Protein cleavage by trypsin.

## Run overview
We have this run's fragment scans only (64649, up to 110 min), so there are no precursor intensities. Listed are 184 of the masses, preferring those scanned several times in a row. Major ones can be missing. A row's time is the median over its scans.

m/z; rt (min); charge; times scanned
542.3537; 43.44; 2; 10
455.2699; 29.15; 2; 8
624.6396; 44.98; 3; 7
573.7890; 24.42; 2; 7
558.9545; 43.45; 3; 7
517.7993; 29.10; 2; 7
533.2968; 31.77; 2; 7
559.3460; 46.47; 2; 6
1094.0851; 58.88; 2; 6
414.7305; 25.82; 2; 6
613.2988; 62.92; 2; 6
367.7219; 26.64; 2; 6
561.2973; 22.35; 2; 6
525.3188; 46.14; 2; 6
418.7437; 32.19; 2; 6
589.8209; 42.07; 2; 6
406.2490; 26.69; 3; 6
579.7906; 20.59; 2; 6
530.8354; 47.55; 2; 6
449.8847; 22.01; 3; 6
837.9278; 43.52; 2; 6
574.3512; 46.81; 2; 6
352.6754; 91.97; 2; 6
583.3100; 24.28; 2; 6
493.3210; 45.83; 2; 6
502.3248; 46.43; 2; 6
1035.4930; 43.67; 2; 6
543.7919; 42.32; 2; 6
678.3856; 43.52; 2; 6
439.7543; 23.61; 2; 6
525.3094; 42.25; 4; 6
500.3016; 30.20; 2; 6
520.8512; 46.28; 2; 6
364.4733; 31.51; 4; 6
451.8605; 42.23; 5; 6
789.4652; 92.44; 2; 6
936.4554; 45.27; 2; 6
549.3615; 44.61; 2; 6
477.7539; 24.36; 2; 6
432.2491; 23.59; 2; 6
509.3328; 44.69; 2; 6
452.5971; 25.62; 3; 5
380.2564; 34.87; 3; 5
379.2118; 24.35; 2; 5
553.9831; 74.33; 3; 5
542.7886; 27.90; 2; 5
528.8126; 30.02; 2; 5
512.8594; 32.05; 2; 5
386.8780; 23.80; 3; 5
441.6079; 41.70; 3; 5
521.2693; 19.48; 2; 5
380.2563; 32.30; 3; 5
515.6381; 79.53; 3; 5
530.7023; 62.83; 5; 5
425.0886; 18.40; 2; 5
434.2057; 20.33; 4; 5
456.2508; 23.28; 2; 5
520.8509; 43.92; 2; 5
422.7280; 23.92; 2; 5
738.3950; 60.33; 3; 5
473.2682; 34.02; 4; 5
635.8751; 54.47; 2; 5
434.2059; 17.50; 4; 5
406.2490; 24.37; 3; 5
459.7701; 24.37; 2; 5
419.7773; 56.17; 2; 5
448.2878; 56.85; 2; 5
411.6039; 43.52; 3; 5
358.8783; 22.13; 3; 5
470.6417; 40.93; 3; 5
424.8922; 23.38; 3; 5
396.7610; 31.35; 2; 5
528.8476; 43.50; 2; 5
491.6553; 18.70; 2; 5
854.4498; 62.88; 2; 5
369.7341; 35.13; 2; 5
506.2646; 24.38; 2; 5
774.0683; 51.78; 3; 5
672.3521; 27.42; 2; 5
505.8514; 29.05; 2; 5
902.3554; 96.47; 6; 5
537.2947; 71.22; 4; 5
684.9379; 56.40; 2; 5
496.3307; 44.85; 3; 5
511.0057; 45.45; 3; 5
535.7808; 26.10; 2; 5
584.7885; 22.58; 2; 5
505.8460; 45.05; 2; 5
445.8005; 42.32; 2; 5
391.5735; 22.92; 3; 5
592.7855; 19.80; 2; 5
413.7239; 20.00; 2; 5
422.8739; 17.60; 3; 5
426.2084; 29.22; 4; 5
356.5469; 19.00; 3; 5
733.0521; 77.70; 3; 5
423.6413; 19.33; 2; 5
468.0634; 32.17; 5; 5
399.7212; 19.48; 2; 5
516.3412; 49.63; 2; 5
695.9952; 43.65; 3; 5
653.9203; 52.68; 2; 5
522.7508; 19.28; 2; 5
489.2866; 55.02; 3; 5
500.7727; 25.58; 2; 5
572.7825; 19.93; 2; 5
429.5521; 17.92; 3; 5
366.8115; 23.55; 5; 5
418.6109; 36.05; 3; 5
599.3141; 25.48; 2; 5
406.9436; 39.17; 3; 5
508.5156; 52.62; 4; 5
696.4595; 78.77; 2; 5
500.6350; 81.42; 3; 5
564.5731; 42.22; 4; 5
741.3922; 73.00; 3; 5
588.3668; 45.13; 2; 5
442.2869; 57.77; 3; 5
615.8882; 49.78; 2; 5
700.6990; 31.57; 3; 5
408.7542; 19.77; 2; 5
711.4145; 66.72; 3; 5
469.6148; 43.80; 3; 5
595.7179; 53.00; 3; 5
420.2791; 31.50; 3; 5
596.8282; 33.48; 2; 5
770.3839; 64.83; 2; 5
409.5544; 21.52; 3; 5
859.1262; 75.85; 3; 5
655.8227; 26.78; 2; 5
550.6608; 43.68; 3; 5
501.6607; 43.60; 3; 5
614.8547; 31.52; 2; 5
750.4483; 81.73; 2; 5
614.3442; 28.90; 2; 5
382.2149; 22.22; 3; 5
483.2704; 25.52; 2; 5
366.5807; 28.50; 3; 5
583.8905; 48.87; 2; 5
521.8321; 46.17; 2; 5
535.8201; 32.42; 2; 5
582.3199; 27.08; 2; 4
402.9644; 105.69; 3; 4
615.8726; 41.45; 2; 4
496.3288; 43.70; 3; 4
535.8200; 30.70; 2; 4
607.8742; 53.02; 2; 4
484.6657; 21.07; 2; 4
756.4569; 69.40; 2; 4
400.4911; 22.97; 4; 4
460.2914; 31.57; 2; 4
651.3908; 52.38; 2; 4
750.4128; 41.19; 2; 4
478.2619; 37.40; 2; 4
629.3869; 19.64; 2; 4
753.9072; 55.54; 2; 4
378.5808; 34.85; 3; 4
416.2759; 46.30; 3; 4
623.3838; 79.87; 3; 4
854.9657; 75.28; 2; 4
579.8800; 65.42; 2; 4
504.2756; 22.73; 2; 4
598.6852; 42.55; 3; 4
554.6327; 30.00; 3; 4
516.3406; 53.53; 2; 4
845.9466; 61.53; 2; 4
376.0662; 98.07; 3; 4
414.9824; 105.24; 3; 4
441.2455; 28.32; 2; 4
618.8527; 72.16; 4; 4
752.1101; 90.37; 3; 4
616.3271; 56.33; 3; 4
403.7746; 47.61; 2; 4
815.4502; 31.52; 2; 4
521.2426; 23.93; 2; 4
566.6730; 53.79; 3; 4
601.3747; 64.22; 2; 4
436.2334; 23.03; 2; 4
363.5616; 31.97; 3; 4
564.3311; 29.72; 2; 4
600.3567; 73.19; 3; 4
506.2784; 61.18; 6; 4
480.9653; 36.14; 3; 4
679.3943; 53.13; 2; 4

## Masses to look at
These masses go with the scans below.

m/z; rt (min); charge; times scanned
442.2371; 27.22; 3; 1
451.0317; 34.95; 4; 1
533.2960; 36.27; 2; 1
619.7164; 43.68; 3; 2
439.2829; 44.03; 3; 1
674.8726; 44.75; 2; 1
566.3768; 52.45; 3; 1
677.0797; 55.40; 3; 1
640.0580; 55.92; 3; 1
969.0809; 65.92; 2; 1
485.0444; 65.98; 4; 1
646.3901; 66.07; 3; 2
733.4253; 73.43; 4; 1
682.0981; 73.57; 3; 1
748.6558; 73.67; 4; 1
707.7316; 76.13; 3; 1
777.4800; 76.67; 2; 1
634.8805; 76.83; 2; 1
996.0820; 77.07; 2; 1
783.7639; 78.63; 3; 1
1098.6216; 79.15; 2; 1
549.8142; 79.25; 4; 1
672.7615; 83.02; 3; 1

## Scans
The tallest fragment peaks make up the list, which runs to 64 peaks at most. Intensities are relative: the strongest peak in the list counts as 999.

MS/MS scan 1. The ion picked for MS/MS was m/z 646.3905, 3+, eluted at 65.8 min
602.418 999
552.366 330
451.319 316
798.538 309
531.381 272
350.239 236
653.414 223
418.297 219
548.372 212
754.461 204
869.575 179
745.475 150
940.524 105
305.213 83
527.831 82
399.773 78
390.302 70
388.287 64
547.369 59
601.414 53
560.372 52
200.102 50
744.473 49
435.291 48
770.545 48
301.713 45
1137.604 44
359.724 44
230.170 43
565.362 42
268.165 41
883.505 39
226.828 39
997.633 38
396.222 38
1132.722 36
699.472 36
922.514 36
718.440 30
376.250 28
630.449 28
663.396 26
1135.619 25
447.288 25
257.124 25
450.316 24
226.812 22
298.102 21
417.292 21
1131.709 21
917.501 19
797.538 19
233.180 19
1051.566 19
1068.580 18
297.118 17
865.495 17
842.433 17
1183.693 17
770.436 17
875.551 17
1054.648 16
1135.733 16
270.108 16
Interpretation: [TMTpro]-ILAPVAQGETTTK[TMTpro]
P(correct): 99%
Assigned peaks:
602.418 999 = b(3)
552.366 330 = y(2)
451.319 316 = y(1)
798.538 309 = b(5)
531.381 272 = b(2)
350.239 236 = ?
653.414 223 = y(3)
418.297 219 = b(1)
548.372 212 = ?
754.461 204 = y(4)
869.575 179 = b(6)
745.475 150 = ?
940.524 105 = y(6)
305.213 83 = whole tag
527.831 82 = ?
399.773 78 = ?
390.302 70 = a(1)
388.287 64 = ?
547.369 59 = ?
601.414 53 = ?
560.372 52 = ?
200.102 50 = internal AQ
744.473 49 = ?
435.291 48 = ?
770.545 48 = a(5)
301.713 45 = ?
1137.604 44 = ?
359.724 44 = ?
230.170 43 = ?
565.362 42 = ?
268.165 41 = internal APV
883.505 39 = y(5)
226.828 39 = ?
997.633 38 = b(7)
396.222 38 = internal PVAQ
1132.722 36 = ?
699.472 36 = b(4)
922.514 36 = y(6)-18
718.440 30 = ?
376.250 28 = ?
630.449 28 = ?
663.396 26 = ?
1135.619 25 = ?
447.288 25 = ?
257.124 25 = internal AQG
450.316 24 = ?
226.812 22 = ?
298.102 21 = ?
417.292 21 = ?
1131.709 21 = ?
917.501 19 = ?
797.538 19 = ?
233.180 19 = ?
1051.566 19 = ?
1068.580 18 = y(7)
297.118 17 = ?
865.495 17 = y(5)-18
842.433 17 = ?
1183.693 17 = b(9)
770.436 17 = ?
875.551 17 = ?
1054.648 16 = b(8)
1135.733 16 = ?
270.108 16 = ?

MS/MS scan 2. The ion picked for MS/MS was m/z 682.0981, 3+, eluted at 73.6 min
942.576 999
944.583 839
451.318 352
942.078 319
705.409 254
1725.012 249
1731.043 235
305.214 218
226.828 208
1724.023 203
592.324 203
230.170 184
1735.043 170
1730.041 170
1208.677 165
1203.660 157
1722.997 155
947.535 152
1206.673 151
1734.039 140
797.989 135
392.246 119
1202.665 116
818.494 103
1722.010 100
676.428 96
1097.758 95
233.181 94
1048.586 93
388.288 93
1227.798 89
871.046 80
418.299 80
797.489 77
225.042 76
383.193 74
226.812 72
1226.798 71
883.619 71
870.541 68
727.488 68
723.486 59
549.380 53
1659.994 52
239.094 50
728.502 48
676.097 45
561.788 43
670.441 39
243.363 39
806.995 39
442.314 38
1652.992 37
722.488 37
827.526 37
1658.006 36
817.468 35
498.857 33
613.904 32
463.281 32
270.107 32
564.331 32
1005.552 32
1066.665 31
Interpretation: [TMTpro]-SAELLETLK[TMTpro]K[TMTpro]
P(correct): 99%
Assigned peaks:
942.576 999 = ?
944.583 839 = ?
451.318 352 = y(1)
942.078 319 = ?
705.409 254 = b(4)
1725.012 249 = ?
1731.043 235 = ?
305.214 218 = whole tag
226.828 208 = ?
1724.023 203 = ?
592.324 203 = b(3)
230.170 184 = ?
1735.043 170 = ?
1730.041 170 = ?
1208.677 165 = ?
1203.660 157 = ?
1722.997 155 = ?
947.535 152 = b(6)
1206.673 151 = ?
1734.039 140 = ?
797.989 135 = b(9)^2+ isotope
392.246 119 = b(1)
1202.665 116 = ?
818.494 103 = b(5)
1722.010 100 = ?
676.428 96 = precursor-17^3+
1097.758 95 = y(4)
233.181 94 = ?
1048.586 93 = b(7)
388.288 93 = ?
1227.798 89 = y(5) isotope
871.046 80 = ?
418.299 80 = ?
797.489 77 = b(9)^2+
225.042 76 = ?
383.193 74 = ?
226.812 72 = ?
1226.798 71 = y(5)
883.619 71 = y(2)
870.541 68 = ?
727.488 68 = ?
723.486 59 = ?
549.380 53 = y(4)^2+
1659.994 52 = ?
239.094 50 = ?
728.502 48 = ?
676.097 45 = precursor-18^3+
561.788 43 = ?
670.441 39 = y(6)^2+
243.363 39 = ?
806.995 39 = ?
442.314 38 = y(2)^2+
1652.992 37 = ?
722.488 37 = ?
827.526 37 = ?
1658.006 36 = ?
817.468 35 = ?
498.857 33 = y(3)^2+
613.904 32 = y(5)^2+
463.281 32 = b(2)
270.107 32 = ?
564.331 32 = a(3)
1005.552 32 = ?
1066.665 31 = ?

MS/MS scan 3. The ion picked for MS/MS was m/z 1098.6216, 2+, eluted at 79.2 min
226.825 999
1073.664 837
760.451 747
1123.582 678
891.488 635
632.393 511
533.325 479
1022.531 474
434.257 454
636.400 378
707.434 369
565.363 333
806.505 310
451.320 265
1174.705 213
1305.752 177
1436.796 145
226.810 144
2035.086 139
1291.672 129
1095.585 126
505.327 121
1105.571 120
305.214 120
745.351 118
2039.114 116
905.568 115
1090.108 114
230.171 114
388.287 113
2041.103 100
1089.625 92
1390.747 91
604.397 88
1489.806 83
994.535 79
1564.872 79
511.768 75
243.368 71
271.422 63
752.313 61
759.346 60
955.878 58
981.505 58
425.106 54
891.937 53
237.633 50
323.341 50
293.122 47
Interpretation: [TMTpro]-EVVQMMTPAVVAANK[TMTpro]
P(correct): 99%
Assigned peaks:
226.825 999 = ?
1073.664 837 = y(8)
760.451 747 = b(4)
1123.582 678 = b(7)
891.488 635 = b(5)
632.393 511 = b(3)
533.325 479 = b(2)
1022.531 474 = b(6)
434.257 454 = b(1)
636.400 378 = y(3)
707.434 369 = y(4)
565.363 333 = y(2)
806.505 310 = y(5)
451.320 265 = y(1)
1174.705 213 = y(9)
1305.752 177 = y(10)
1436.796 145 = y(11)
226.810 144 = ?
2035.086 139 = ?
1291.672 129 = b(9)
1095.585 126 = a(7)
505.327 121 = a(2)
1105.571 120 = b(7)-18
305.214 120 = whole tag
745.351 118 = ?
2039.114 116 = ?
905.568 115 = y(6)
1090.108 114 = precursor-17^2+
230.171 114 = ?
388.287 113 = ?
2041.103 100 = ?
1089.625 92 = precursor-18^2+
1390.747 91 = b(10)
604.397 88 = a(3)
1489.806 83 = b(11)
994.535 79 = a(6)
1564.872 79 = ?
511.768 75 = ?
243.368 71 = ?
271.422 63 = ?
752.313 61 = ?
759.346 60 = ?
955.878 58 = ?
981.505 58 = ?
425.106 54 = ?
891.937 53 = ?
237.633 50 = ?
323.341 50 = ?
293.122 47 = ?

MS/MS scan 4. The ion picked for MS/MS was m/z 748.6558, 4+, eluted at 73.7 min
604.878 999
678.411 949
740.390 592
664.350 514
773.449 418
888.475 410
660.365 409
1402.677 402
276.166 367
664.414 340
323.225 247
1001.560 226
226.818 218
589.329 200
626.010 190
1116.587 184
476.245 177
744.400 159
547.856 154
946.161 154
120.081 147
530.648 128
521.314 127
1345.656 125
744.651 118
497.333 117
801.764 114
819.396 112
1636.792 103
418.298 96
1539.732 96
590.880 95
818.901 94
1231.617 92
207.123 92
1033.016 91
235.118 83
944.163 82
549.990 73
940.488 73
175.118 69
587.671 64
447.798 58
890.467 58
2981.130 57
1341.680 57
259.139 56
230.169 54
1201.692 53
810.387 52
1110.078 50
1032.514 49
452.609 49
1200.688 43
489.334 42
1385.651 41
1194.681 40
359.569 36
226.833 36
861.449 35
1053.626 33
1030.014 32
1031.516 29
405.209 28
Interpretation: none found

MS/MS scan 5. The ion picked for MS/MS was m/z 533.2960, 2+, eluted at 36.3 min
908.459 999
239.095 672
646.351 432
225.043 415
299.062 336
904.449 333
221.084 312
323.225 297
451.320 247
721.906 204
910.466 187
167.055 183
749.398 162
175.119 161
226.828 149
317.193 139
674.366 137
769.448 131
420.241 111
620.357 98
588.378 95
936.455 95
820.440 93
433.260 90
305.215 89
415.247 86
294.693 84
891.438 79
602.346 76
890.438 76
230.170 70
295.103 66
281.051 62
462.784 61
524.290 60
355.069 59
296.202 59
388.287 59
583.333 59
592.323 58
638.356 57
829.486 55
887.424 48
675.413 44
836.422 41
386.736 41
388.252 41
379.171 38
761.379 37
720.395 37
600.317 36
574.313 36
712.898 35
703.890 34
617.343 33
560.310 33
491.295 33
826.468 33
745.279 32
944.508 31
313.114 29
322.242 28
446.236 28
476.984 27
Interpretation: [TMTpro]-DLSEAAR
P(correct): 60%
Other contenders: anything else, probability 40%
Assigned peaks:
908.459 999 = ?
239.095 672 = ?
646.351 432 = y(6)
225.043 415 = ?
299.062 336 = ?
904.449 333 = ?
221.084 312 = ?
323.225 297 = ?
451.320 247 = ?
721.906 204 = ?
910.466 187 = ?
167.055 183 = ?
749.398 162 = b(4)
175.119 161 = y(1)
226.828 149 = ?
317.193 139 = y(3)
674.366 137 = ?
769.448 131 = ?
420.241 111 = b(1)
620.357 98 = b(3)
588.378 95 = ?
936.455 95 = ?
820.440 93 = b(5)
433.260 90 = ?
305.215 89 = whole tag
415.247 86 = ?
294.693 84 = ?
891.438 79 = ?
602.346 76 = b(3)-18
890.438 76 = ?
230.170 70 = ?
295.103 66 = ?
281.051 62 = ?
462.784 61 = ?
524.290 60 = precursor-18^2+
355.069 59 = ?
296.202 59 = ?
388.287 59 = ?
583.333 59 = ?
592.323 58 = ?
638.356 57 = ?
829.486 55 = ?
887.424 48 = ?
675.413 44 = ?
836.422 41 = ?
386.736 41 = ?
388.252 41 = ?
379.171 38 = ?
761.379 37 = ?
720.395 37 = ?
600.317 36 = ?
574.313 36 = ?
712.898 35 = ?
703.890 34 = ?
617.343 33 = ?
560.310 33 = ?
491.295 33 = ?
826.468 33 = ?
745.279 32 = ?
944.508 31 = ?
313.114 29 = ?
322.242 28 = ?
446.236 28 = y(4)
476.984 27 = ?

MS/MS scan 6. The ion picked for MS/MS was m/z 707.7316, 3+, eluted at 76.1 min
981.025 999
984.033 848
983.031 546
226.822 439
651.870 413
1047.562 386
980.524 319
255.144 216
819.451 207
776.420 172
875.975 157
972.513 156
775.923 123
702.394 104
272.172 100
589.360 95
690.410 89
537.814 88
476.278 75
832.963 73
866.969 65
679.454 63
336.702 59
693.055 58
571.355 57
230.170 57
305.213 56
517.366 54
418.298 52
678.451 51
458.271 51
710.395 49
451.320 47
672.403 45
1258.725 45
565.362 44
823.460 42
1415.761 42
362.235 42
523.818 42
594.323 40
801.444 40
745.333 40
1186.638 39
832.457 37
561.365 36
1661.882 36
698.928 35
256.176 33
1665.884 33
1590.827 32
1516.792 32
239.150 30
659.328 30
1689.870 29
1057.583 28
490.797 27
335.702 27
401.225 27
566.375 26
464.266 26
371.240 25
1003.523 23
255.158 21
Interpretation: [TMTpro]-GNLTEVRPTFMISVPR
P(correct): 99%
Assigned peaks:
981.025 999 = ?
984.033 848 = ?
983.031 546 = ?
226.822 439 = ?
651.870 413 = y(11)^2+
1047.562 386 = y(9)
980.524 319 = ?
255.144 216 = y(2)-17
819.451 207 = b(5)
776.420 172 = b(11)^2+ isotope
875.975 157 = b(13)^2+
972.513 156 = ?
775.923 123 = b(11)^2+
702.394 104 = y(6)
272.172 100 = y(2)
589.360 95 = b(3)
690.410 89 = b(4)
537.814 88 = b(7)^2+
476.278 75 = b(2)
832.963 73 = b(12)^2+ isotope
866.969 65 = b(13)-18^2+
679.454 63 = ?
336.702 59 = ?
693.055 58 = ?
571.355 57 = y(5)
230.170 57 = ?
305.213 56 = whole tag
517.366 54 = ?
418.298 52 = ?
678.451 51 = ?
458.271 51 = y(4)
710.395 49 = b(10)^2+
451.320 47 = ?
672.403 45 = b(4)-18
1258.725 45 = ?
565.362 44 = ?
823.460 42 = y(14)^2+
1415.761 42 = ?
362.235 42 = b(1)
523.818 42 = ?
594.323 40 = ?
801.444 40 = b(5)-18
745.333 40 = ?
1186.638 39 = y(10)-17
832.457 37 = b(12)^2+
561.365 36 = a(3)
1661.882 36 = ?
698.928 35 = ?
256.176 33 = ?
1665.884 33 = ?
1590.827 32 = ?
1516.792 32 = ?
239.150 30 = ?
659.328 30 = ?
1689.870 29 = ?
1057.583 28 = b(7)-17
490.797 27 = ?
335.702 27 = ?
401.225 27 = ?
566.375 26 = ?
464.266 26 = ?
371.240 25 = y(3)
1003.523 23 = ?
255.158 21 = ?

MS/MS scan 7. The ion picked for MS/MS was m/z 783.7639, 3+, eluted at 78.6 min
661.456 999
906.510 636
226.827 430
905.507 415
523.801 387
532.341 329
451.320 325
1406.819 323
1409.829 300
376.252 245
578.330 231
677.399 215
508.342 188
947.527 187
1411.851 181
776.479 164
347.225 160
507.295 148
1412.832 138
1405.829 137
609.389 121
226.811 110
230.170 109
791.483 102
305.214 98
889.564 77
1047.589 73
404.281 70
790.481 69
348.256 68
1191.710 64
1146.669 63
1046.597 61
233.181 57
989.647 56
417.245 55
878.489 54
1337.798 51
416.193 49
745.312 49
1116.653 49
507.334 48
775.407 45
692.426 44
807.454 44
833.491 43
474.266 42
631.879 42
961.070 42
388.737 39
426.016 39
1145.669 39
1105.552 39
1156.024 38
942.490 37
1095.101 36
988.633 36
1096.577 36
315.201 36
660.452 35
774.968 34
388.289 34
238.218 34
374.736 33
Interpretation: [TMTpro]-VQPFGNVVVYADM[Oxidation]TGK[TMTpro]
P(correct): 99%
Assigned peaks:
661.456 999 = ?
906.510 636 = ?
226.827 430 = ?
905.507 415 = ?
523.801 387 = ?
532.341 329 = b(2)
451.320 325 = y(1)
1406.819 323 = ?
1409.829 300 = ?
376.252 245 = ?
578.330 231 = ?
677.399 215 = ?
508.342 188 = y(2)
947.527 187 = b(6)
1411.851 181 = ?
776.479 164 = ?
347.225 160 = ?
507.295 148 = ?
1412.832 138 = ?
1405.829 137 = ?
609.389 121 = y(3)
226.811 110 = ?
230.170 109 = ?
791.483 102 = ?
305.214 98 = whole tag
889.564 77 = ?
1047.589 73 = ?
404.281 70 = b(1)
790.481 69 = ?
348.256 68 = ?
1191.710 64 = ?
1146.669 63 = ?
1046.597 61 = b(7)
233.181 57 = ?
989.647 56 = ?
417.245 55 = ?
878.489 54 = y(6)-64
1337.798 51 = ?
416.193 49 = ?
745.312 49 = ?
1116.653 49 = ?
507.334 48 = ?
775.407 45 = ?
692.426 44 = y(4)-64
807.454 44 = y(5)-64
833.491 43 = b(5)
474.266 42 = ?
631.879 42 = ?
961.070 42 = ?
388.737 39 = ?
426.016 39 = ?
1145.669 39 = b(8)
1105.552 39 = y(7)
1156.024 38 = ?
942.490 37 = y(6)
1095.101 36 = ?
988.633 36 = ?
1096.577 36 = ?
315.201 36 = ?
660.452 35 = ?
774.968 34 = ?
388.289 34 = ?
238.218 34 = ?
374.736 33 = ?
Likely co-fragmented peptide: [TMTpro]-AMAVLDPIK[TMTpro], 2+, precursor 783.48. Ions: b(2) 507.295, b(3) 578.330, y(3) 661.456, b(4) 677.399, y(4) 776.479, b(5) 790.481, y(5) 889.564, b(6) 905.507, y(6) 988.633

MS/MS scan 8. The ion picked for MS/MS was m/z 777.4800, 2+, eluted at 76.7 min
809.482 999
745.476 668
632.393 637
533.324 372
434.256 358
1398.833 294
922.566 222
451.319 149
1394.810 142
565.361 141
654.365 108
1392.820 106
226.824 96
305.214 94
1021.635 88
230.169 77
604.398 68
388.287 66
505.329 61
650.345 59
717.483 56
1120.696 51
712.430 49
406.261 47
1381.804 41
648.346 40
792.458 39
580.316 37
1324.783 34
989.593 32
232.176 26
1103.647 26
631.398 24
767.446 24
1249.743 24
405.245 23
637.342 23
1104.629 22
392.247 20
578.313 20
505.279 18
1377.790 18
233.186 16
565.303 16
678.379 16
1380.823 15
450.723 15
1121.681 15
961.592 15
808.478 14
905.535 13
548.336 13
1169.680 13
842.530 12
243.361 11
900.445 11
Interpretation: [TMTpro]-EVVLPFNK[TMTpro]
P(correct): 99%
Assigned peaks:
809.482 999 = y(4)
745.476 668 = b(4)
632.393 637 = b(3)
533.324 372 = b(2)
434.256 358 = b(1)
1398.833 294 = ?
922.566 222 = y(5)
451.319 149 = y(1)
1394.810 142 = ?
565.361 141 = y(2)
654.365 108 = ?
1392.820 106 = ?
226.824 96 = ?
305.214 94 = whole tag
1021.635 88 = y(6)
230.169 77 = ?
604.398 68 = a(3)
388.287 66 = ?
505.329 61 = a(2)
650.345 59 = ?
717.483 56 = a(4)
1120.696 51 = y(7)
712.430 49 = y(3)
406.261 47 = a(1)
1381.804 41 = ?
648.346 40 = ?
792.458 39 = y(4)-17
580.316 37 = ?
1324.783 34 = ?
989.593 32 = b(6)
232.176 26 = ?
1103.647 26 = b(7)
631.398 24 = ?
767.446 24 = ?
1249.743 24 = ?
405.245 23 = y(4)^2+
637.342 23 = ?
1104.629 22 = ?
392.247 20 = ?
578.313 20 = ?
505.279 18 = ?
1377.790 18 = ?
233.186 16 = ?
565.303 16 = ?
678.379 16 = ?
1380.823 15 = ?
450.723 15 = ?
1121.681 15 = ?
961.592 15 = ?
808.478 14 = ?
905.535 13 = y(5)-17
548.336 13 = y(2)-17
1169.680 13 = ?
842.530 12 = b(5)
243.361 11 = ?
900.445 11 = ?

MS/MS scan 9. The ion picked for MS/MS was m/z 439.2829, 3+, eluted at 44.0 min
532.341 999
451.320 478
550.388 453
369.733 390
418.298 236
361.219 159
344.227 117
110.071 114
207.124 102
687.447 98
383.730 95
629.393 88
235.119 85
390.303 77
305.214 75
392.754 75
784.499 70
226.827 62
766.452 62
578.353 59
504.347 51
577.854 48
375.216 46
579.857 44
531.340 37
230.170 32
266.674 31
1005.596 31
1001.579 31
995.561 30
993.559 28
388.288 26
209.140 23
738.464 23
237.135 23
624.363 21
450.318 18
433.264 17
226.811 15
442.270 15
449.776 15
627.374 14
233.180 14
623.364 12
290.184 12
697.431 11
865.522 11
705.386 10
Interpretation: unidentified

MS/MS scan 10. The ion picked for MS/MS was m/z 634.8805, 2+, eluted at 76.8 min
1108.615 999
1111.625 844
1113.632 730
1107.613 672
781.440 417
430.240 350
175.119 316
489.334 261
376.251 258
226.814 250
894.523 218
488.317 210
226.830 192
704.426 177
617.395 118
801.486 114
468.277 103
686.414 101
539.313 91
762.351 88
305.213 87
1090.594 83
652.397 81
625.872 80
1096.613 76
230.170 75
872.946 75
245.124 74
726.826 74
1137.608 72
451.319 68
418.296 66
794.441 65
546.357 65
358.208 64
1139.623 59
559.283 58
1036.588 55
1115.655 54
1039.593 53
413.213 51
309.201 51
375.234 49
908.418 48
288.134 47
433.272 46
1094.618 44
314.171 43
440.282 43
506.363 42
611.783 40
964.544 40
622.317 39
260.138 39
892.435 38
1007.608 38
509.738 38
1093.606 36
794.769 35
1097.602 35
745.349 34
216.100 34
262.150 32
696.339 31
Interpretation: [TMTpro]-YALEILSR
P(correct): 99%
Assigned peaks:
1108.615 999 = ?
1111.625 844 = ?
1113.632 730 = ?
1107.613 672 = ?
781.440 417 = b(4)
430.240 350 = ?
175.119 316 = y(1)
489.334 261 = ?
376.251 258 = ?
226.814 250 = ?
894.523 218 = b(5)
488.317 210 = y(4)
226.830 192 = ?
704.426 177 = ?
617.395 118 = ?
801.486 114 = y(7)
468.277 103 = b(1)
686.414 101 = ?
539.313 91 = b(2)
762.351 88 = ?
305.213 87 = whole tag
1090.594 83 = ?
652.397 81 = b(3)
625.872 80 = precursor-18^2+
1096.613 76 = ?
230.170 75 = ?
872.946 75 = ?
245.124 74 = y(2)-17
726.826 74 = ?
1137.608 72 = ?
451.319 68 = ?
418.296 66 = ?
794.441 65 = ?
546.357 65 = ?
358.208 64 = y(3)-17
1139.623 59 = ?
559.283 58 = ?
1036.588 55 = ?
1115.655 54 = ?
1039.593 53 = ?
413.213 51 = ?
309.201 51 = ?
375.234 49 = y(3)
908.418 48 = ?
288.134 47 = ?
433.272 46 = ?
1094.618 44 = ?
314.171 43 = internal ALE
440.282 43 = a(1)
506.363 42 = ?
611.783 40 = ?
964.544 40 = ?
622.317 39 = ?
260.138 39 = ?
892.435 38 = ?
1007.608 38 = b(6)
509.738 38 = ?
1093.606 36 = ?
794.769 35 = ?
1097.602 35 = ?
745.349 34 = ?
216.100 34 = ?
262.150 32 = y(2)
696.339 31 = ?

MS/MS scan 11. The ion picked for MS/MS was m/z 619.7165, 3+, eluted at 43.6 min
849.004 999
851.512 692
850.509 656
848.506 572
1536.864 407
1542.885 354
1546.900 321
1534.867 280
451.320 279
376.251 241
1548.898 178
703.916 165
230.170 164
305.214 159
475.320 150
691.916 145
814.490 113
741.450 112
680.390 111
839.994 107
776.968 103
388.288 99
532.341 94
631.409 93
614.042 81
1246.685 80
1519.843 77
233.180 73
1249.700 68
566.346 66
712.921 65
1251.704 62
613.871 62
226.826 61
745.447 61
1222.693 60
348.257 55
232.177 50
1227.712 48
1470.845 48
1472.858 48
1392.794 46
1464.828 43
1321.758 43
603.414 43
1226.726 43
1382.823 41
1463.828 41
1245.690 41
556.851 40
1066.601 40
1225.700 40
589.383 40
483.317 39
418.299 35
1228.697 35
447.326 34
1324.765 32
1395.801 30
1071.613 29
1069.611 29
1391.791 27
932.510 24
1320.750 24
Interpretation: [TMTpro]-AVGVNK[TMTpro]NDK[TMTpro]
P(correct): 99%
Assigned peaks:
849.004 999 = ?
851.512 692 = ?
850.509 656 = ?
848.506 572 = ?
1536.864 407 = ?
1542.885 354 = ?
1546.900 321 = ?
1534.867 280 = ?
451.320 279 = y(1)
376.251 241 = b(1)
1548.898 178 = ?
703.916 165 = b(8)^2+
230.170 164 = ?
305.214 159 = whole tag
475.320 150 = b(2)
691.916 145 = y(7)^2+
814.490 113 = ?
741.450 112 = y(8)^2+
680.390 111 = y(3)
839.994 107 = ?
776.968 103 = ?
388.288 99 = ?
532.341 94 = b(3)
631.409 93 = b(4)
614.042 81 = precursor-17^3+
1246.685 80 = ?
1519.843 77 = ?
233.180 73 = ?
1249.700 68 = ?
566.346 66 = y(2)
712.921 65 = ?
1251.704 62 = ?
613.871 62 = y(5)^2+
226.826 61 = ?
745.447 61 = b(5)
1222.693 60 = ?
348.257 55 = a(1)
232.177 50 = ?
1227.712 48 = ?
1470.845 48 = ?
1472.858 48 = ?
1392.794 46 = ?
1464.828 43 = ?
1321.758 43 = ?
603.414 43 = a(4)
1226.726 43 = y(5)
1382.823 41 = y(7)
1463.828 41 = ?
1245.690 41 = ?
556.851 40 = y(4)^2+
1066.601 40 = ?
1225.700 40 = ?
589.383 40 = b(6)^2+
483.317 39 = ?
418.299 35 = ?
1228.697 35 = ?
447.326 34 = a(2)
1324.765 32 = ?
1395.801 30 = ?
1071.613 29 = ?
1069.611 29 = ?
1391.791 27 = ?
932.510 24 = ?
1320.750 24 = ?

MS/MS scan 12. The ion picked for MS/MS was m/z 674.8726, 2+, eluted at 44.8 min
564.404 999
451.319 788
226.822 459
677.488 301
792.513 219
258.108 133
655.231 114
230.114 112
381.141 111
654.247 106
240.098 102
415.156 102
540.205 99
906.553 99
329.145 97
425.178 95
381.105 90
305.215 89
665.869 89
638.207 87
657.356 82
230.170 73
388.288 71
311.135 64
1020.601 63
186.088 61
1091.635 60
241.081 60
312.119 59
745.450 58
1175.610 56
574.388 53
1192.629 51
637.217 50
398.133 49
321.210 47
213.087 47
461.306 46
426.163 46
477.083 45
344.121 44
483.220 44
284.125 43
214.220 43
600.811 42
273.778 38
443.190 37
Interpretation: QEANNDILK[TMTpro]
P(correct): 99%
Assigned peaks:
564.404 999 = y(2)
451.319 788 = y(1)
226.822 459 = ?
677.488 301 = y(3)
792.513 219 = y(4)
258.108 133 = b(2)
655.231 114 = b(6)-17
230.114 112 = a(2)
381.141 111 = ?
654.247 106 = b(6)-18
240.098 102 = b(2)-18
415.156 102 = internal ANND
540.205 99 = b(5)-17
906.553 99 = y(5)
329.145 97 = b(3)
425.178 95 = b(4)-18
381.105 90 = ?
305.215 89 = whole tag
665.869 89 = precursor-18^2+
638.207 87 = ?
657.356 82 = ?
230.170 73 = ?
388.288 71 = ?
311.135 64 = b(3)-18
1020.601 63 = y(6)
186.088 61 = internal AN
1091.635 60 = y(7)
241.081 60 = b(2)-17
312.119 59 = b(3)-17
745.450 58 = ?
1175.610 56 = ?
574.388 53 = ?
1192.629 51 = ?
637.217 50 = ?
398.133 49 = ?
321.210 47 = ?
213.087 47 = ?
461.306 46 = ?
426.163 46 = b(4)-17
477.083 45 = ?
344.121 44 = internal NND
483.220 44 = ?
284.125 43 = ?
214.220 43 = ?
600.811 42 = ?
273.778 38 = ?
443.190 37 = b(4)

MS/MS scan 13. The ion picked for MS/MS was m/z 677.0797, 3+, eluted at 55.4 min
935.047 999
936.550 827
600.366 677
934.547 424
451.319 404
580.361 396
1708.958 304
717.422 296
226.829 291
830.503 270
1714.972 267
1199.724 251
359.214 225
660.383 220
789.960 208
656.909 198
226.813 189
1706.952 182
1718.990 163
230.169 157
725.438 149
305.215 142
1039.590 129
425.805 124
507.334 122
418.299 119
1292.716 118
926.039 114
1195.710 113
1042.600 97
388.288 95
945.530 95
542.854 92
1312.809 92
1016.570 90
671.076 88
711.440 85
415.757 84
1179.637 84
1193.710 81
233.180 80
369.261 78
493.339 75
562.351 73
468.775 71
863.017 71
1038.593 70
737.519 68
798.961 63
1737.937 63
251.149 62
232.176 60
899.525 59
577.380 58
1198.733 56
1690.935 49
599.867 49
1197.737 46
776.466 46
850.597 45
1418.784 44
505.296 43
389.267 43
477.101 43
Interpretation: [TMTpro]-K[TMTpro]LYADLHEK[TMTpro]
P(correct): 99%
Assigned peaks:
935.047 999 = ?
936.550 827 = ?
600.366 677 = b(5)^2+
934.547 424 = ?
451.319 404 = y(1)
580.361 396 = y(2)
1708.958 304 = ?
717.422 296 = y(3)
226.829 291 = ?
830.503 270 = y(4)
1714.972 267 = ?
1199.724 251 = b(5)
359.214 225 = y(3)^2+
660.383 220 = ?
789.960 208 = b(8)^2+
656.909 198 = b(6)^2+
226.813 189 = ?
1706.952 182 = ?
1718.990 163 = ?
230.169 157 = ?
725.438 149 = b(7)^2+
305.215 142 = whole tag
1039.590 129 = ?
425.805 124 = b(2)^2+
507.334 122 = b(3)^2+
418.299 119 = ?
1292.716 118 = y(8)
926.039 114 = ?
1195.710 113 = ?
1042.600 97 = ?
388.288 95 = ?
945.530 95 = y(5)
542.854 92 = b(4)^2+
1312.809 92 = b(6)
1016.570 90 = y(6)
671.076 88 = precursor-18^3+
711.440 85 = ?
415.757 84 = y(4)^2+
1179.637 84 = y(7)
1193.710 81 = ?
233.180 80 = ?
369.261 78 = b(1)^2+
493.339 75 = ?
562.351 73 = y(2)-18
468.775 71 = ?
863.017 71 = ?
1038.593 70 = ?
737.519 68 = b(1)
798.961 63 = ?
1737.937 63 = ?
251.149 62 = internal LH
232.176 60 = ?
899.525 59 = ?
577.380 58 = ?
1198.733 56 = ?
1690.935 49 = ?
599.867 49 = ?
1197.737 46 = ?
776.466 46 = ?
850.597 45 = b(2)
1418.784 44 = ?
505.296 43 = ?
389.267 43 = ?
477.101 43 = ?

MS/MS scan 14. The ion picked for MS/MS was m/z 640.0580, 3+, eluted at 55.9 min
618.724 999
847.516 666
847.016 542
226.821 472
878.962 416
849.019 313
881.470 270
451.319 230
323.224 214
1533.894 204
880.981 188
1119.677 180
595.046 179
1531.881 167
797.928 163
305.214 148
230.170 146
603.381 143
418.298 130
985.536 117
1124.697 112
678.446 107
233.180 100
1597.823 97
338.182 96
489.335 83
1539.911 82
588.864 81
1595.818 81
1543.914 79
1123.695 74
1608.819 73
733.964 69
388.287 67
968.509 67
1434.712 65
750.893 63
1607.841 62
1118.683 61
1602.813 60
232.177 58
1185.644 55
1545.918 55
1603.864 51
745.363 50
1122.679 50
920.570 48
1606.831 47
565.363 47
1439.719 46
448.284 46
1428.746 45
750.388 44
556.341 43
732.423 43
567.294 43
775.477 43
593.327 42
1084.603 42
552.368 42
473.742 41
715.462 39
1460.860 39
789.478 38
Interpretation: [TMTpro]-M[Oxidation]NK[TMTpro]LENLK[TMTpro]
P(correct): 75%
Other contenders: anything else, probability 25%
Assigned peaks:
618.724 999 = precursor-64^3+
847.516 666 = ?
847.016 542 = ?
226.821 472 = ?
878.962 416 = ?
849.019 313 = ?
881.470 270 = ?
451.319 230 = y(1)
323.224 214 = ?
1533.894 204 = ?
880.981 188 = ?
1119.677 180 = ?
595.046 179 = ?
1531.881 167 = ?
797.928 163 = ?
305.214 148 = whole tag
230.170 146 = ?
603.381 143 = ?
418.298 130 = ?
985.536 117 = ?
1124.697 112 = ?
678.446 107 = y(3)
233.180 100 = ?
1597.823 97 = ?
338.182 96 = ?
489.335 83 = ?
1539.911 82 = ?
588.864 81 = ?
1595.818 81 = ?
1543.914 79 = ?
1123.695 74 = ?
1608.819 73 = ?
733.964 69 = y(7)^2+
388.287 67 = ?
968.509 67 = ?
1434.712 65 = ?
750.893 63 = ?
1607.841 62 = ?
1118.683 61 = ?
1602.813 60 = ?
232.177 58 = ?
1185.644 55 = ?
1545.918 55 = ?
1603.864 51 = ?
745.363 50 = ?
1122.679 50 = ?
920.570 48 = y(5)
1606.831 47 = ?
565.363 47 = ?
1439.719 46 = ?
448.284 46 = ?
1428.746 45 = ?
750.388 44 = ?
556.341 43 = b(4)^2+
732.423 43 = ?
567.294 43 = ?
775.477 43 = ?
593.327 42 = ?
1084.603 42 = ?
552.368 42 = ?
473.742 41 = ?
715.462 39 = ?
1460.860 39 = ?
789.478 38 = y(4)-18

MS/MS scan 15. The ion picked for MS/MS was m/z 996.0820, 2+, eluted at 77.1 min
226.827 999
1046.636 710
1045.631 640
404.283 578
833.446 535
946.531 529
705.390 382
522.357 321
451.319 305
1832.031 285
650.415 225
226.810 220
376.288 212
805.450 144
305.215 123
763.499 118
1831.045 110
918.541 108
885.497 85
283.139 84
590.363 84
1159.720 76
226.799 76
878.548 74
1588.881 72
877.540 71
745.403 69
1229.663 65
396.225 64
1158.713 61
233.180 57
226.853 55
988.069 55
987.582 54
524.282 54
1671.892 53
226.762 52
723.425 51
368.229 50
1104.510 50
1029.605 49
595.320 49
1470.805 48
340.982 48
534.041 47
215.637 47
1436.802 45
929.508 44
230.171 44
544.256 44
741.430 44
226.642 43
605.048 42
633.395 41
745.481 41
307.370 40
Interpretation: [TMTpro]-VWDQIPANIQAK[TMTpro]
P(correct): 99%
Assigned peaks:
226.827 999 = ?
1046.636 710 = y(7) isotope
1045.631 640 = y(7)
404.283 578 = b(1)
833.446 535 = b(4)
946.531 529 = b(5)
705.390 382 = b(3)
522.357 321 = y(2)
451.319 305 = y(1)
1832.031 285 = ?
650.415 225 = y(3)
226.810 220 = ?
376.288 212 = a(1)
805.450 144 = a(4)
305.215 123 = whole tag
763.499 118 = y(4)
1831.045 110 = ?
918.541 108 = a(5)
885.497 85 = ?
283.139 84 = internal PAN
590.363 84 = b(2)
1159.720 76 = y(8) isotope
226.799 76 = ?
878.548 74 = y(5) isotope
1588.881 72 = ?
877.540 71 = y(5)
745.403 69 = ?
1229.663 65 = ?
396.225 64 = internal IPAN
1158.713 61 = y(8)
233.180 57 = ?
226.853 55 = ?
988.069 55 = ?
987.582 54 = ?
524.282 54 = internal PANIQ
1671.892 53 = ?
226.762 52 = ?
723.425 51 = ?
368.229 50 = ?
1104.510 50 = ?
1029.605 49 = ?
595.320 49 = internal PANIQA
1470.805 48 = ?
340.982 48 = ?
534.041 47 = ?
215.637 47 = ?
1436.802 45 = ?
929.508 44 = b(5)-17
230.171 44 = ?
544.256 44 = ?
741.430 44 = ?
226.642 43 = ?
605.048 42 = ?
633.395 41 = ?
745.481 41 = ?
307.370 40 = ?

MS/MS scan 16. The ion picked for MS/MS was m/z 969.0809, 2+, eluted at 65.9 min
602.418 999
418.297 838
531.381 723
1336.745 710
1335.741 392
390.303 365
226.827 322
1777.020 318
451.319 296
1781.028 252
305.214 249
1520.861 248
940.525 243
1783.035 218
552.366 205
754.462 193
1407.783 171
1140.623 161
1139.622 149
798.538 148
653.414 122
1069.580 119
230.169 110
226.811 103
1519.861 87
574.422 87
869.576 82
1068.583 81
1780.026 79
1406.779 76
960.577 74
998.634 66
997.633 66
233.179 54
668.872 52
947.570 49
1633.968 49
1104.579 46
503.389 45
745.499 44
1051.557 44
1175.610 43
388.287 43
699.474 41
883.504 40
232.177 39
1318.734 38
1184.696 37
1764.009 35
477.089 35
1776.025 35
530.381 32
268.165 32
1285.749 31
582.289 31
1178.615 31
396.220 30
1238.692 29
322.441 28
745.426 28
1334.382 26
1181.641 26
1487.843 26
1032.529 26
The same neutral mass as scan 1, in a different charge state and at about the same time. Shared peaks include scan 1's b(7), y(1), y(2), y(3), y(4), y(5), y(6) and y(7).
Interpretation: [TMTpro]-ILAPVAQGETTTK[TMTpro]
P(correct): 99%
Assigned peaks:
602.418 999 = b(3)
418.297 838 = b(1)
531.381 723 = b(2)
1336.745 710 = ?
1335.741 392 = y(10)
390.303 365 = a(1)
226.827 322 = ?
1777.020 318 = ?
451.319 296 = y(1)
1781.028 252 = ?
305.214 249 = whole tag
1520.861 248 = ?
940.525 243 = y(6)
1783.035 218 = ?
552.366 205 = y(2)
754.462 193 = y(4)
1407.783 171 = ?
1140.623 161 = y(8) isotope
1139.622 149 = y(8)
798.538 148 = b(5)
653.414 122 = y(3)
1069.580 119 = ?
230.169 110 = ?
226.811 103 = ?
1519.861 87 = y(12)
574.422 87 = a(3)
869.576 82 = b(6)
1068.583 81 = y(7)
1780.026 79 = ?
1406.779 76 = y(11)
960.577 74 = ?
998.634 66 = b(7) isotope
997.633 66 = b(7)
233.179 54 = ?
668.872 52 = ?
947.570 49 = ?
1633.968 49 = ?
1104.579 46 = ?
503.389 45 = a(2)
745.499 44 = ?
1051.557 44 = y(7)-17
1175.610 43 = ?
388.287 43 = ?
699.474 41 = b(4)
883.504 40 = y(5)
232.177 39 = ?
1318.734 38 = ?
1184.696 37 = ?
1764.009 35 = ?
477.089 35 = ?
1776.025 35 = ?
530.381 32 = ?
268.165 32 = internal APV
1285.749 31 = ?
582.289 31 = internal PVAQGE
1178.615 31 = ?
396.220 30 = internal PVAQ
1238.692 29 = y(9)
322.441 28 = ?
745.426 28 = ?
1334.382 26 = ?
1181.641 26 = ?
1487.843 26 = ?
1032.529 26 = ?

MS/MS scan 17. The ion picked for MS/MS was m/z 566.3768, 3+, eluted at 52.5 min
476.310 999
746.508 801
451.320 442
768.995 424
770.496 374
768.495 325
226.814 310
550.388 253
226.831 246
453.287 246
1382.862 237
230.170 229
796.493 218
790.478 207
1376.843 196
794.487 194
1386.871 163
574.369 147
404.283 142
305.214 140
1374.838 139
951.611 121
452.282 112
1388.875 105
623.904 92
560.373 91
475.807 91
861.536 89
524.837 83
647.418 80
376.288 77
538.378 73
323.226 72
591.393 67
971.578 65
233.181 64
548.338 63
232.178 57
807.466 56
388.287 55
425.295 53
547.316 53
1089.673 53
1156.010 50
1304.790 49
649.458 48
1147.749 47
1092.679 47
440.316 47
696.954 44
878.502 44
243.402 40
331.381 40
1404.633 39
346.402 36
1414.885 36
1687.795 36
Interpretation: [TMTpro]-VK[TMTpro]DPVVK[TMTpro]
P(correct): 99%
Assigned peaks:
476.310 999 = b(3)^2+
746.508 801 = y(4)
451.320 442 = y(1)
768.995 424 = ?
770.496 374 = ?
768.495 325 = ?
226.814 310 = ?
550.388 253 = y(2)
226.831 246 = ?
453.287 246 = ?
1382.862 237 = ?
230.170 229 = ?
796.493 218 = ?
790.478 207 = ?
1376.843 196 = ?
794.487 194 = ?
1386.871 163 = ?
574.369 147 = b(5)^2+
404.283 142 = b(1)
305.214 140 = whole tag
1374.838 139 = ?
951.611 121 = b(3)
452.282 112 = ?
1388.875 105 = ?
623.904 92 = b(6)^2+
560.373 91 = precursor-18^3+
475.807 91 = ?
861.536 89 = y(5)
524.837 83 = b(4)^2+
647.418 80 = y(6)^2+
376.288 77 = a(1)
538.378 73 = ?
323.226 72 = ?
591.393 67 = ?
971.578 65 = ?
233.181 64 = ?
548.338 63 = internal K[TMTpro]D
232.178 57 = ?
807.466 56 = ?
388.287 55 = ?
425.295 53 = ?
547.316 53 = ?
1089.673 53 = ?
1156.010 50 = ?
1304.790 49 = ?
649.458 48 = y(3)
1147.749 47 = ?
1092.679 47 = ?
440.316 47 = ?
696.954 44 = ?
878.502 44 = ?
243.402 40 = ?
331.381 40 = ?
1404.633 39 = ?
346.402 36 = ?
1414.885 36 = ?
1687.795 36 = ?

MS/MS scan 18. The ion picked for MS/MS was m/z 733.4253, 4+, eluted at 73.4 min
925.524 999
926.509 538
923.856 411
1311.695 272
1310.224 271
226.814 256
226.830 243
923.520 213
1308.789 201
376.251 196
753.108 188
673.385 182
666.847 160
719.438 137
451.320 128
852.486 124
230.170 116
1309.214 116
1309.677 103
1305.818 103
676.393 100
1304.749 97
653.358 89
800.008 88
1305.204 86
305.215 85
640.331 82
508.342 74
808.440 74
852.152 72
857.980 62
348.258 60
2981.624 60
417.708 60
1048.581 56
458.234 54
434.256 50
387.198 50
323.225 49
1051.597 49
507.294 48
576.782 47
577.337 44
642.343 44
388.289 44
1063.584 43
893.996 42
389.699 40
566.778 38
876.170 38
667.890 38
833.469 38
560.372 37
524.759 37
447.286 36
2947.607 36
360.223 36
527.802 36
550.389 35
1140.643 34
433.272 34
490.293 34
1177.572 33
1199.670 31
Interpretation: unassigned

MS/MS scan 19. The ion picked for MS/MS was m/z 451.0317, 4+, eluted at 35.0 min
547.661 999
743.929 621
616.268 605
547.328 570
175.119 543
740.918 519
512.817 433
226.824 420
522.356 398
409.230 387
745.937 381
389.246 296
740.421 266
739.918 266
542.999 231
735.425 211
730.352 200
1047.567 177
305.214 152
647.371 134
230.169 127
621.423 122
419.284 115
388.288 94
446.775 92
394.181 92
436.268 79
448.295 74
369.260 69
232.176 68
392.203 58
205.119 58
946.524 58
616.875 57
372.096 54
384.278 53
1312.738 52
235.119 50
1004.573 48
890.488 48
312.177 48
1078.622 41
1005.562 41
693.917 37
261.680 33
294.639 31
Interpretation: [TMTpro]-K[TMTpro]TGELVRPHR
P(correct): 99%
Assigned peaks:
547.661 999 = ?
743.929 621 = ?
616.268 605 = ?
547.328 570 = ?
175.119 543 = y(1)
740.918 519 = ?
512.817 433 = b(4)^2+
226.824 420 = ?
522.356 398 = ?
409.230 387 = y(3)
745.937 381 = ?
389.246 296 = y(6)^2+
740.421 266 = ?
739.918 266 = ?
542.999 231 = b(9)^3+
735.425 211 = ?
730.352 200 = ?
1047.567 177 = y(9)-17
305.214 152 = whole tag
647.371 134 = y(5)-17
230.169 127 = ?
621.423 122 = ?
419.284 115 = ?
388.288 94 = ?
446.775 92 = precursor-17^4+
394.181 92 = ?
436.268 79 = ?
448.295 74 = b(3)^2+
369.260 69 = b(1)^2+
232.176 68 = ?
392.203 58 = y(3)-17
205.119 58 = y(3)^2+
946.524 58 = y(8)-17
616.875 57 = ?
372.096 54 = ?
384.278 53 = ?
1312.738 52 = ?
235.119 50 = ?
1004.573 48 = ?
890.488 48 = ?
312.177 48 = y(2)
1078.622 41 = ?
1005.562 41 = ?
693.917 37 = ?
261.680 33 = ?
294.639 31 = ?

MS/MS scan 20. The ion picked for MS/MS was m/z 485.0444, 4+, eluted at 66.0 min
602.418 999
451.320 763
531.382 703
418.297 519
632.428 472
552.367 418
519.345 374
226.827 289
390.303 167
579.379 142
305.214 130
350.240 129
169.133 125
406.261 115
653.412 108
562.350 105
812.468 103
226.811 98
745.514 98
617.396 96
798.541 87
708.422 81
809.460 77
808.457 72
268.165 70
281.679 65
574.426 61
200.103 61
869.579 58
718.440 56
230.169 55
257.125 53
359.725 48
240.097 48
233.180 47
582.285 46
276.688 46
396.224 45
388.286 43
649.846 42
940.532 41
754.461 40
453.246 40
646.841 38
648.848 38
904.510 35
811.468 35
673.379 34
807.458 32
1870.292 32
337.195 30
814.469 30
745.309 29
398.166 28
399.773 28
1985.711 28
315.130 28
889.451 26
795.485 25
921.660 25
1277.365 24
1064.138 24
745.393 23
Same neutral mass as scan 1, in a different charge state and at about the same time. The peaks in common include that scan's b(3), b(5), b(6), y(1), y(2), y(3), y(4) and y(6).
Interpretation: [TMTpro]-ILAPVAQGETTTK[TMTpro]
P(correct): 99%
Assigned peaks:
602.418 999 = b(3)
451.320 763 = y(1)
531.382 703 = b(2)
418.297 519 = b(1)
632.428 472 = ?
552.367 418 = y(2)
519.345 374 = ?
226.827 289 = ?
390.303 167 = a(1)
579.379 142 = ?
305.214 130 = whole tag
350.240 129 = ?
169.133 125 = ?
406.261 115 = ?
653.412 108 = y(3)
562.350 105 = ?
812.468 103 = ?
226.811 98 = ?
745.514 98 = ?
617.396 96 = ?
798.541 87 = b(5)
708.422 81 = ?
809.460 77 = ?
808.457 72 = ?
268.165 70 = internal APV
281.679 65 = ?
574.426 61 = a(3)
200.103 61 = internal AQ
869.579 58 = b(6)
718.440 56 = ?
230.169 55 = ?
257.125 53 = internal AQG
359.725 48 = ?
240.097 48 = ?
233.180 47 = ?
582.285 46 = internal PVAQGE
276.688 46 = y(2)^2+
396.224 45 = internal PVAQ
388.286 43 = ?
649.846 42 = ?
940.532 41 = y(6)
754.461 40 = y(4)
453.246 40 = internal PVAQG
646.841 38 = ?
648.848 38 = ?
904.510 35 = ?
811.468 35 = ?
673.379 34 = ?
807.458 32 = ?
1870.292 32 = ?
337.195 30 = ?
814.469 30 = ?
745.309 29 = ?
398.166 28 = ?
399.773 28 = ?
1985.711 28 = ?
315.130 28 = internal QGE
889.451 26 = ?
795.485 25 = ?
921.660 25 = ?
1277.365 24 = ?
1064.138 24 = ?
745.393 23 = ?

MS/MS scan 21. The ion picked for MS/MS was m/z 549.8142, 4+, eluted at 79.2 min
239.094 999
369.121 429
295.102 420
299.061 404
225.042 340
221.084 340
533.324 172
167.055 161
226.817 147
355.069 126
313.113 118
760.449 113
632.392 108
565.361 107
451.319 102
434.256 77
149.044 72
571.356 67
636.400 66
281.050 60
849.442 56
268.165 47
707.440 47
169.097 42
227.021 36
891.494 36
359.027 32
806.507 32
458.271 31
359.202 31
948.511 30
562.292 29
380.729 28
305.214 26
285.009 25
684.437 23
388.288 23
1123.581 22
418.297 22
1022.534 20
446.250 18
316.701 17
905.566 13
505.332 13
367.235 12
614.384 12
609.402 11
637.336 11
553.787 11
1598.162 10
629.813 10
The same neutral mass as scan 3, in a different charge state and at about the same time. Shared peaks include that scan's b(6), b(7), y(1), y(2), y(3), y(4), y(5) and y(6).
Interpretation: [TMTpro]-EVVQMMTPAVVAANK[TMTpro]
P(correct): 99%
Assigned peaks:
239.094 999 = ?
369.121 429 = ?
295.102 420 = ?
299.061 404 = ?
225.042 340 = ?
221.084 340 = ?
533.324 172 = b(2)
167.055 161 = ?
226.817 147 = ?
355.069 126 = ?
313.113 118 = ?
760.449 113 = b(4)
632.392 108 = b(3)
565.361 107 = y(2)
451.319 102 = y(1)
434.256 77 = b(1)
149.044 72 = ?
571.356 67 = ?
636.400 66 = y(3)
281.050 60 = ?
849.442 56 = ?
268.165 47 = ?
707.440 47 = y(4)
169.097 42 = ?
227.021 36 = ?
891.494 36 = b(5)
359.027 32 = ?
806.507 32 = y(5)
458.271 31 = ?
359.202 31 = ?
948.511 30 = ?
562.292 29 = ?
380.729 28 = ?
305.214 26 = whole tag
285.009 25 = ?
684.437 23 = ?
388.288 23 = ?
1123.581 22 = b(7)
418.297 22 = ?
1022.534 20 = b(6)
446.250 18 = ?
316.701 17 = ?
905.566 13 = y(6)
505.332 13 = a(2)
367.235 12 = ?
614.384 12 = b(3)-18
609.402 11 = ?
637.336 11 = ?
553.787 11 = ?
1598.162 10 = ?
629.813 10 = ?

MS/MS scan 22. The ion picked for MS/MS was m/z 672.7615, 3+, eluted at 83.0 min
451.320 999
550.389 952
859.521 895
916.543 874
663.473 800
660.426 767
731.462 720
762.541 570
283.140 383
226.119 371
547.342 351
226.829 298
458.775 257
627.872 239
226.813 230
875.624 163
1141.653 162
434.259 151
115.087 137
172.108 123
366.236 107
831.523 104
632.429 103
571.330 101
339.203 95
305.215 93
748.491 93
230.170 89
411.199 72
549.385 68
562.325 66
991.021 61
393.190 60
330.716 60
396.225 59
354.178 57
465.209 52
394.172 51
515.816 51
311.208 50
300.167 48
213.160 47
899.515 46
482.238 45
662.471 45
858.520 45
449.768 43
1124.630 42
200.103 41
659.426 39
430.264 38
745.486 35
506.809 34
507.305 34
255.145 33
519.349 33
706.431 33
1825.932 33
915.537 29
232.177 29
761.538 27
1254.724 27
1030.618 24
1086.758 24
Interpretation: [TMTpro]-ELIAQGPQIVLVK[TMTpro]
P(correct): 99%
Assigned peaks:
451.320 999 = y(1)
550.389 952 = y(2)
859.521 895 = b(5)
916.543 874 = b(6)
663.473 800 = y(3)
660.426 767 = b(3)
731.462 720 = b(4)
762.541 570 = y(4)
283.140 383 = internal QGP
226.119 371 = internal PQ
547.342 351 = b(2)
226.829 298 = ?
458.775 257 = ?
627.872 239 = ?
226.813 230 = ?
875.624 163 = y(5)
1141.653 162 = b(8)
434.259 151 = b(1)
115.087 137 = ?
172.108 123 = internal AQ-28
366.236 107 = ?
831.523 104 = a(5)
632.429 103 = a(3)
571.330 101 = ?
339.203 95 = internal PQI
305.215 93 = whole tag
748.491 93 = ?
230.170 89 = ?
411.199 72 = internal QGPQ
549.385 68 = ?
562.325 66 = ?
991.021 61 = ?
393.190 60 = ?
330.716 60 = ?
396.225 59 = internal GPQI
354.178 57 = internal AQGP
465.209 52 = ?
394.172 51 = ?
515.816 51 = ?
311.208 50 = ?
300.167 48 = ?
213.160 47 = internal IV
899.515 46 = b(6)-17
482.238 45 = ?
662.471 45 = ?
858.520 45 = ?
449.768 43 = ?
1124.630 42 = b(8)-17
200.103 41 = internal AQ
659.426 39 = ?
430.264 38 = ?
745.486 35 = ?
506.809 34 = ?
507.305 34 = ?
255.145 33 = ?
519.349 33 = a(2)
706.431 33 = ?
1825.932 33 = ?
915.537 29 = ?
232.177 29 = ?
761.538 27 = ?
1254.724 27 = ?
1030.618 24 = ?
1086.758 24 = ?

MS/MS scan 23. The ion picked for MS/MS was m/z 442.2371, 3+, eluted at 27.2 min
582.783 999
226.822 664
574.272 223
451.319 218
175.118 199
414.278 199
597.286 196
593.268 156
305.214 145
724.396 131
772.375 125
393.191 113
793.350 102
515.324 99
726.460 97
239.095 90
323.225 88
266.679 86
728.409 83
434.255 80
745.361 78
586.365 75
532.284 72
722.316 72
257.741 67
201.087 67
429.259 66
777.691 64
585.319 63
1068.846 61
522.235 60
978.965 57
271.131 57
Interpretation: [TMTpro]-ARAEAEMSR
P(correct): 99%
Assigned peaks:
582.783 999 = ?
226.822 664 = ?
574.272 223 = ?
451.319 218 = ?
175.118 199 = y(1)
414.278 199 = ?
597.286 196 = ?
593.268 156 = y(5)
305.214 145 = whole tag
724.396 131 = ?
772.375 125 = ?
393.191 113 = y(3)
793.350 102 = y(7)
515.324 99 = b(2)-17
726.460 97 = ?
239.095 90 = ?
323.225 88 = ?
266.679 86 = b(2)^2+
728.409 83 = ?
434.255 80 = ?
745.361 78 = ?
586.365 75 = b(3)-17
532.284 72 = b(7)^2+
722.316 72 = y(6)
257.741 67 = ?
201.087 67 = ?
429.259 66 = ?
777.691 64 = ?
585.319 63 = ?
1068.846 61 = ?
522.235 60 = y(4)
978.965 57 = ?
271.131 57 = ?

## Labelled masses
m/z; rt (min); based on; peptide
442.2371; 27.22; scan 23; [TMTpro]-ARAEAEMSR
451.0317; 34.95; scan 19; [TMTpro]-K[TMTpro]TGELVRPHR
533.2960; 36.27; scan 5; [TMTpro]-DLSEAAR (uncertain)
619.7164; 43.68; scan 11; [TMTpro]-AVGVNK[TMTpro]NDK[TMTpro]
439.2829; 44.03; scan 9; no label
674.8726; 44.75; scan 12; QEANNDILK[TMTpro]
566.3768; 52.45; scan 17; [TMTpro]-VK[TMTpro]DPVVK[TMTpro]
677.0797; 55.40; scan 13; [TMTpro]-K[TMTpro]LYADLHEK[TMTpro]
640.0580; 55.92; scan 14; [TMTpro]-M[Oxidation]NK[TMTpro]LENLK[TMTpro] (uncertain)
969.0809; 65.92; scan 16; [TMTpro]-ILAPVAQGETTTK[TMTpro]
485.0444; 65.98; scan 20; [TMTpro]-ILAPVAQGETTTK[TMTpro]
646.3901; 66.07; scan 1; [TMTpro]-ILAPVAQGETTTK[TMTpro]
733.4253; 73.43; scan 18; no label
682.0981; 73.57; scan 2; [TMTpro]-SAELLETLK[TMTpro]K[TMTpro]
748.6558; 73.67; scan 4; no label
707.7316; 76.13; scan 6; [TMTpro]-GNLTEVRPTFMISVPR
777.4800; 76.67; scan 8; [TMTpro]-EVVLPFNK[TMTpro]
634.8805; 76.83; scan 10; [TMTpro]-YALEILSR
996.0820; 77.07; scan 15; [TMTpro]-VWDQIPANIQAK[TMTpro]
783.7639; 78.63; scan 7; [TMTpro]-VQPFGNVVVYADM[Oxidation]TGK[TMTpro]
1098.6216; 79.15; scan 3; [TMTpro]-EVVQMMTPAVVAANK[TMTpro]
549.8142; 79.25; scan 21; [TMTpro]-EVVQMMTPAVVAANK[TMTpro]
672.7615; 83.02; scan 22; [TMTpro]-ELIAQGPQIVLVK[TMTpro]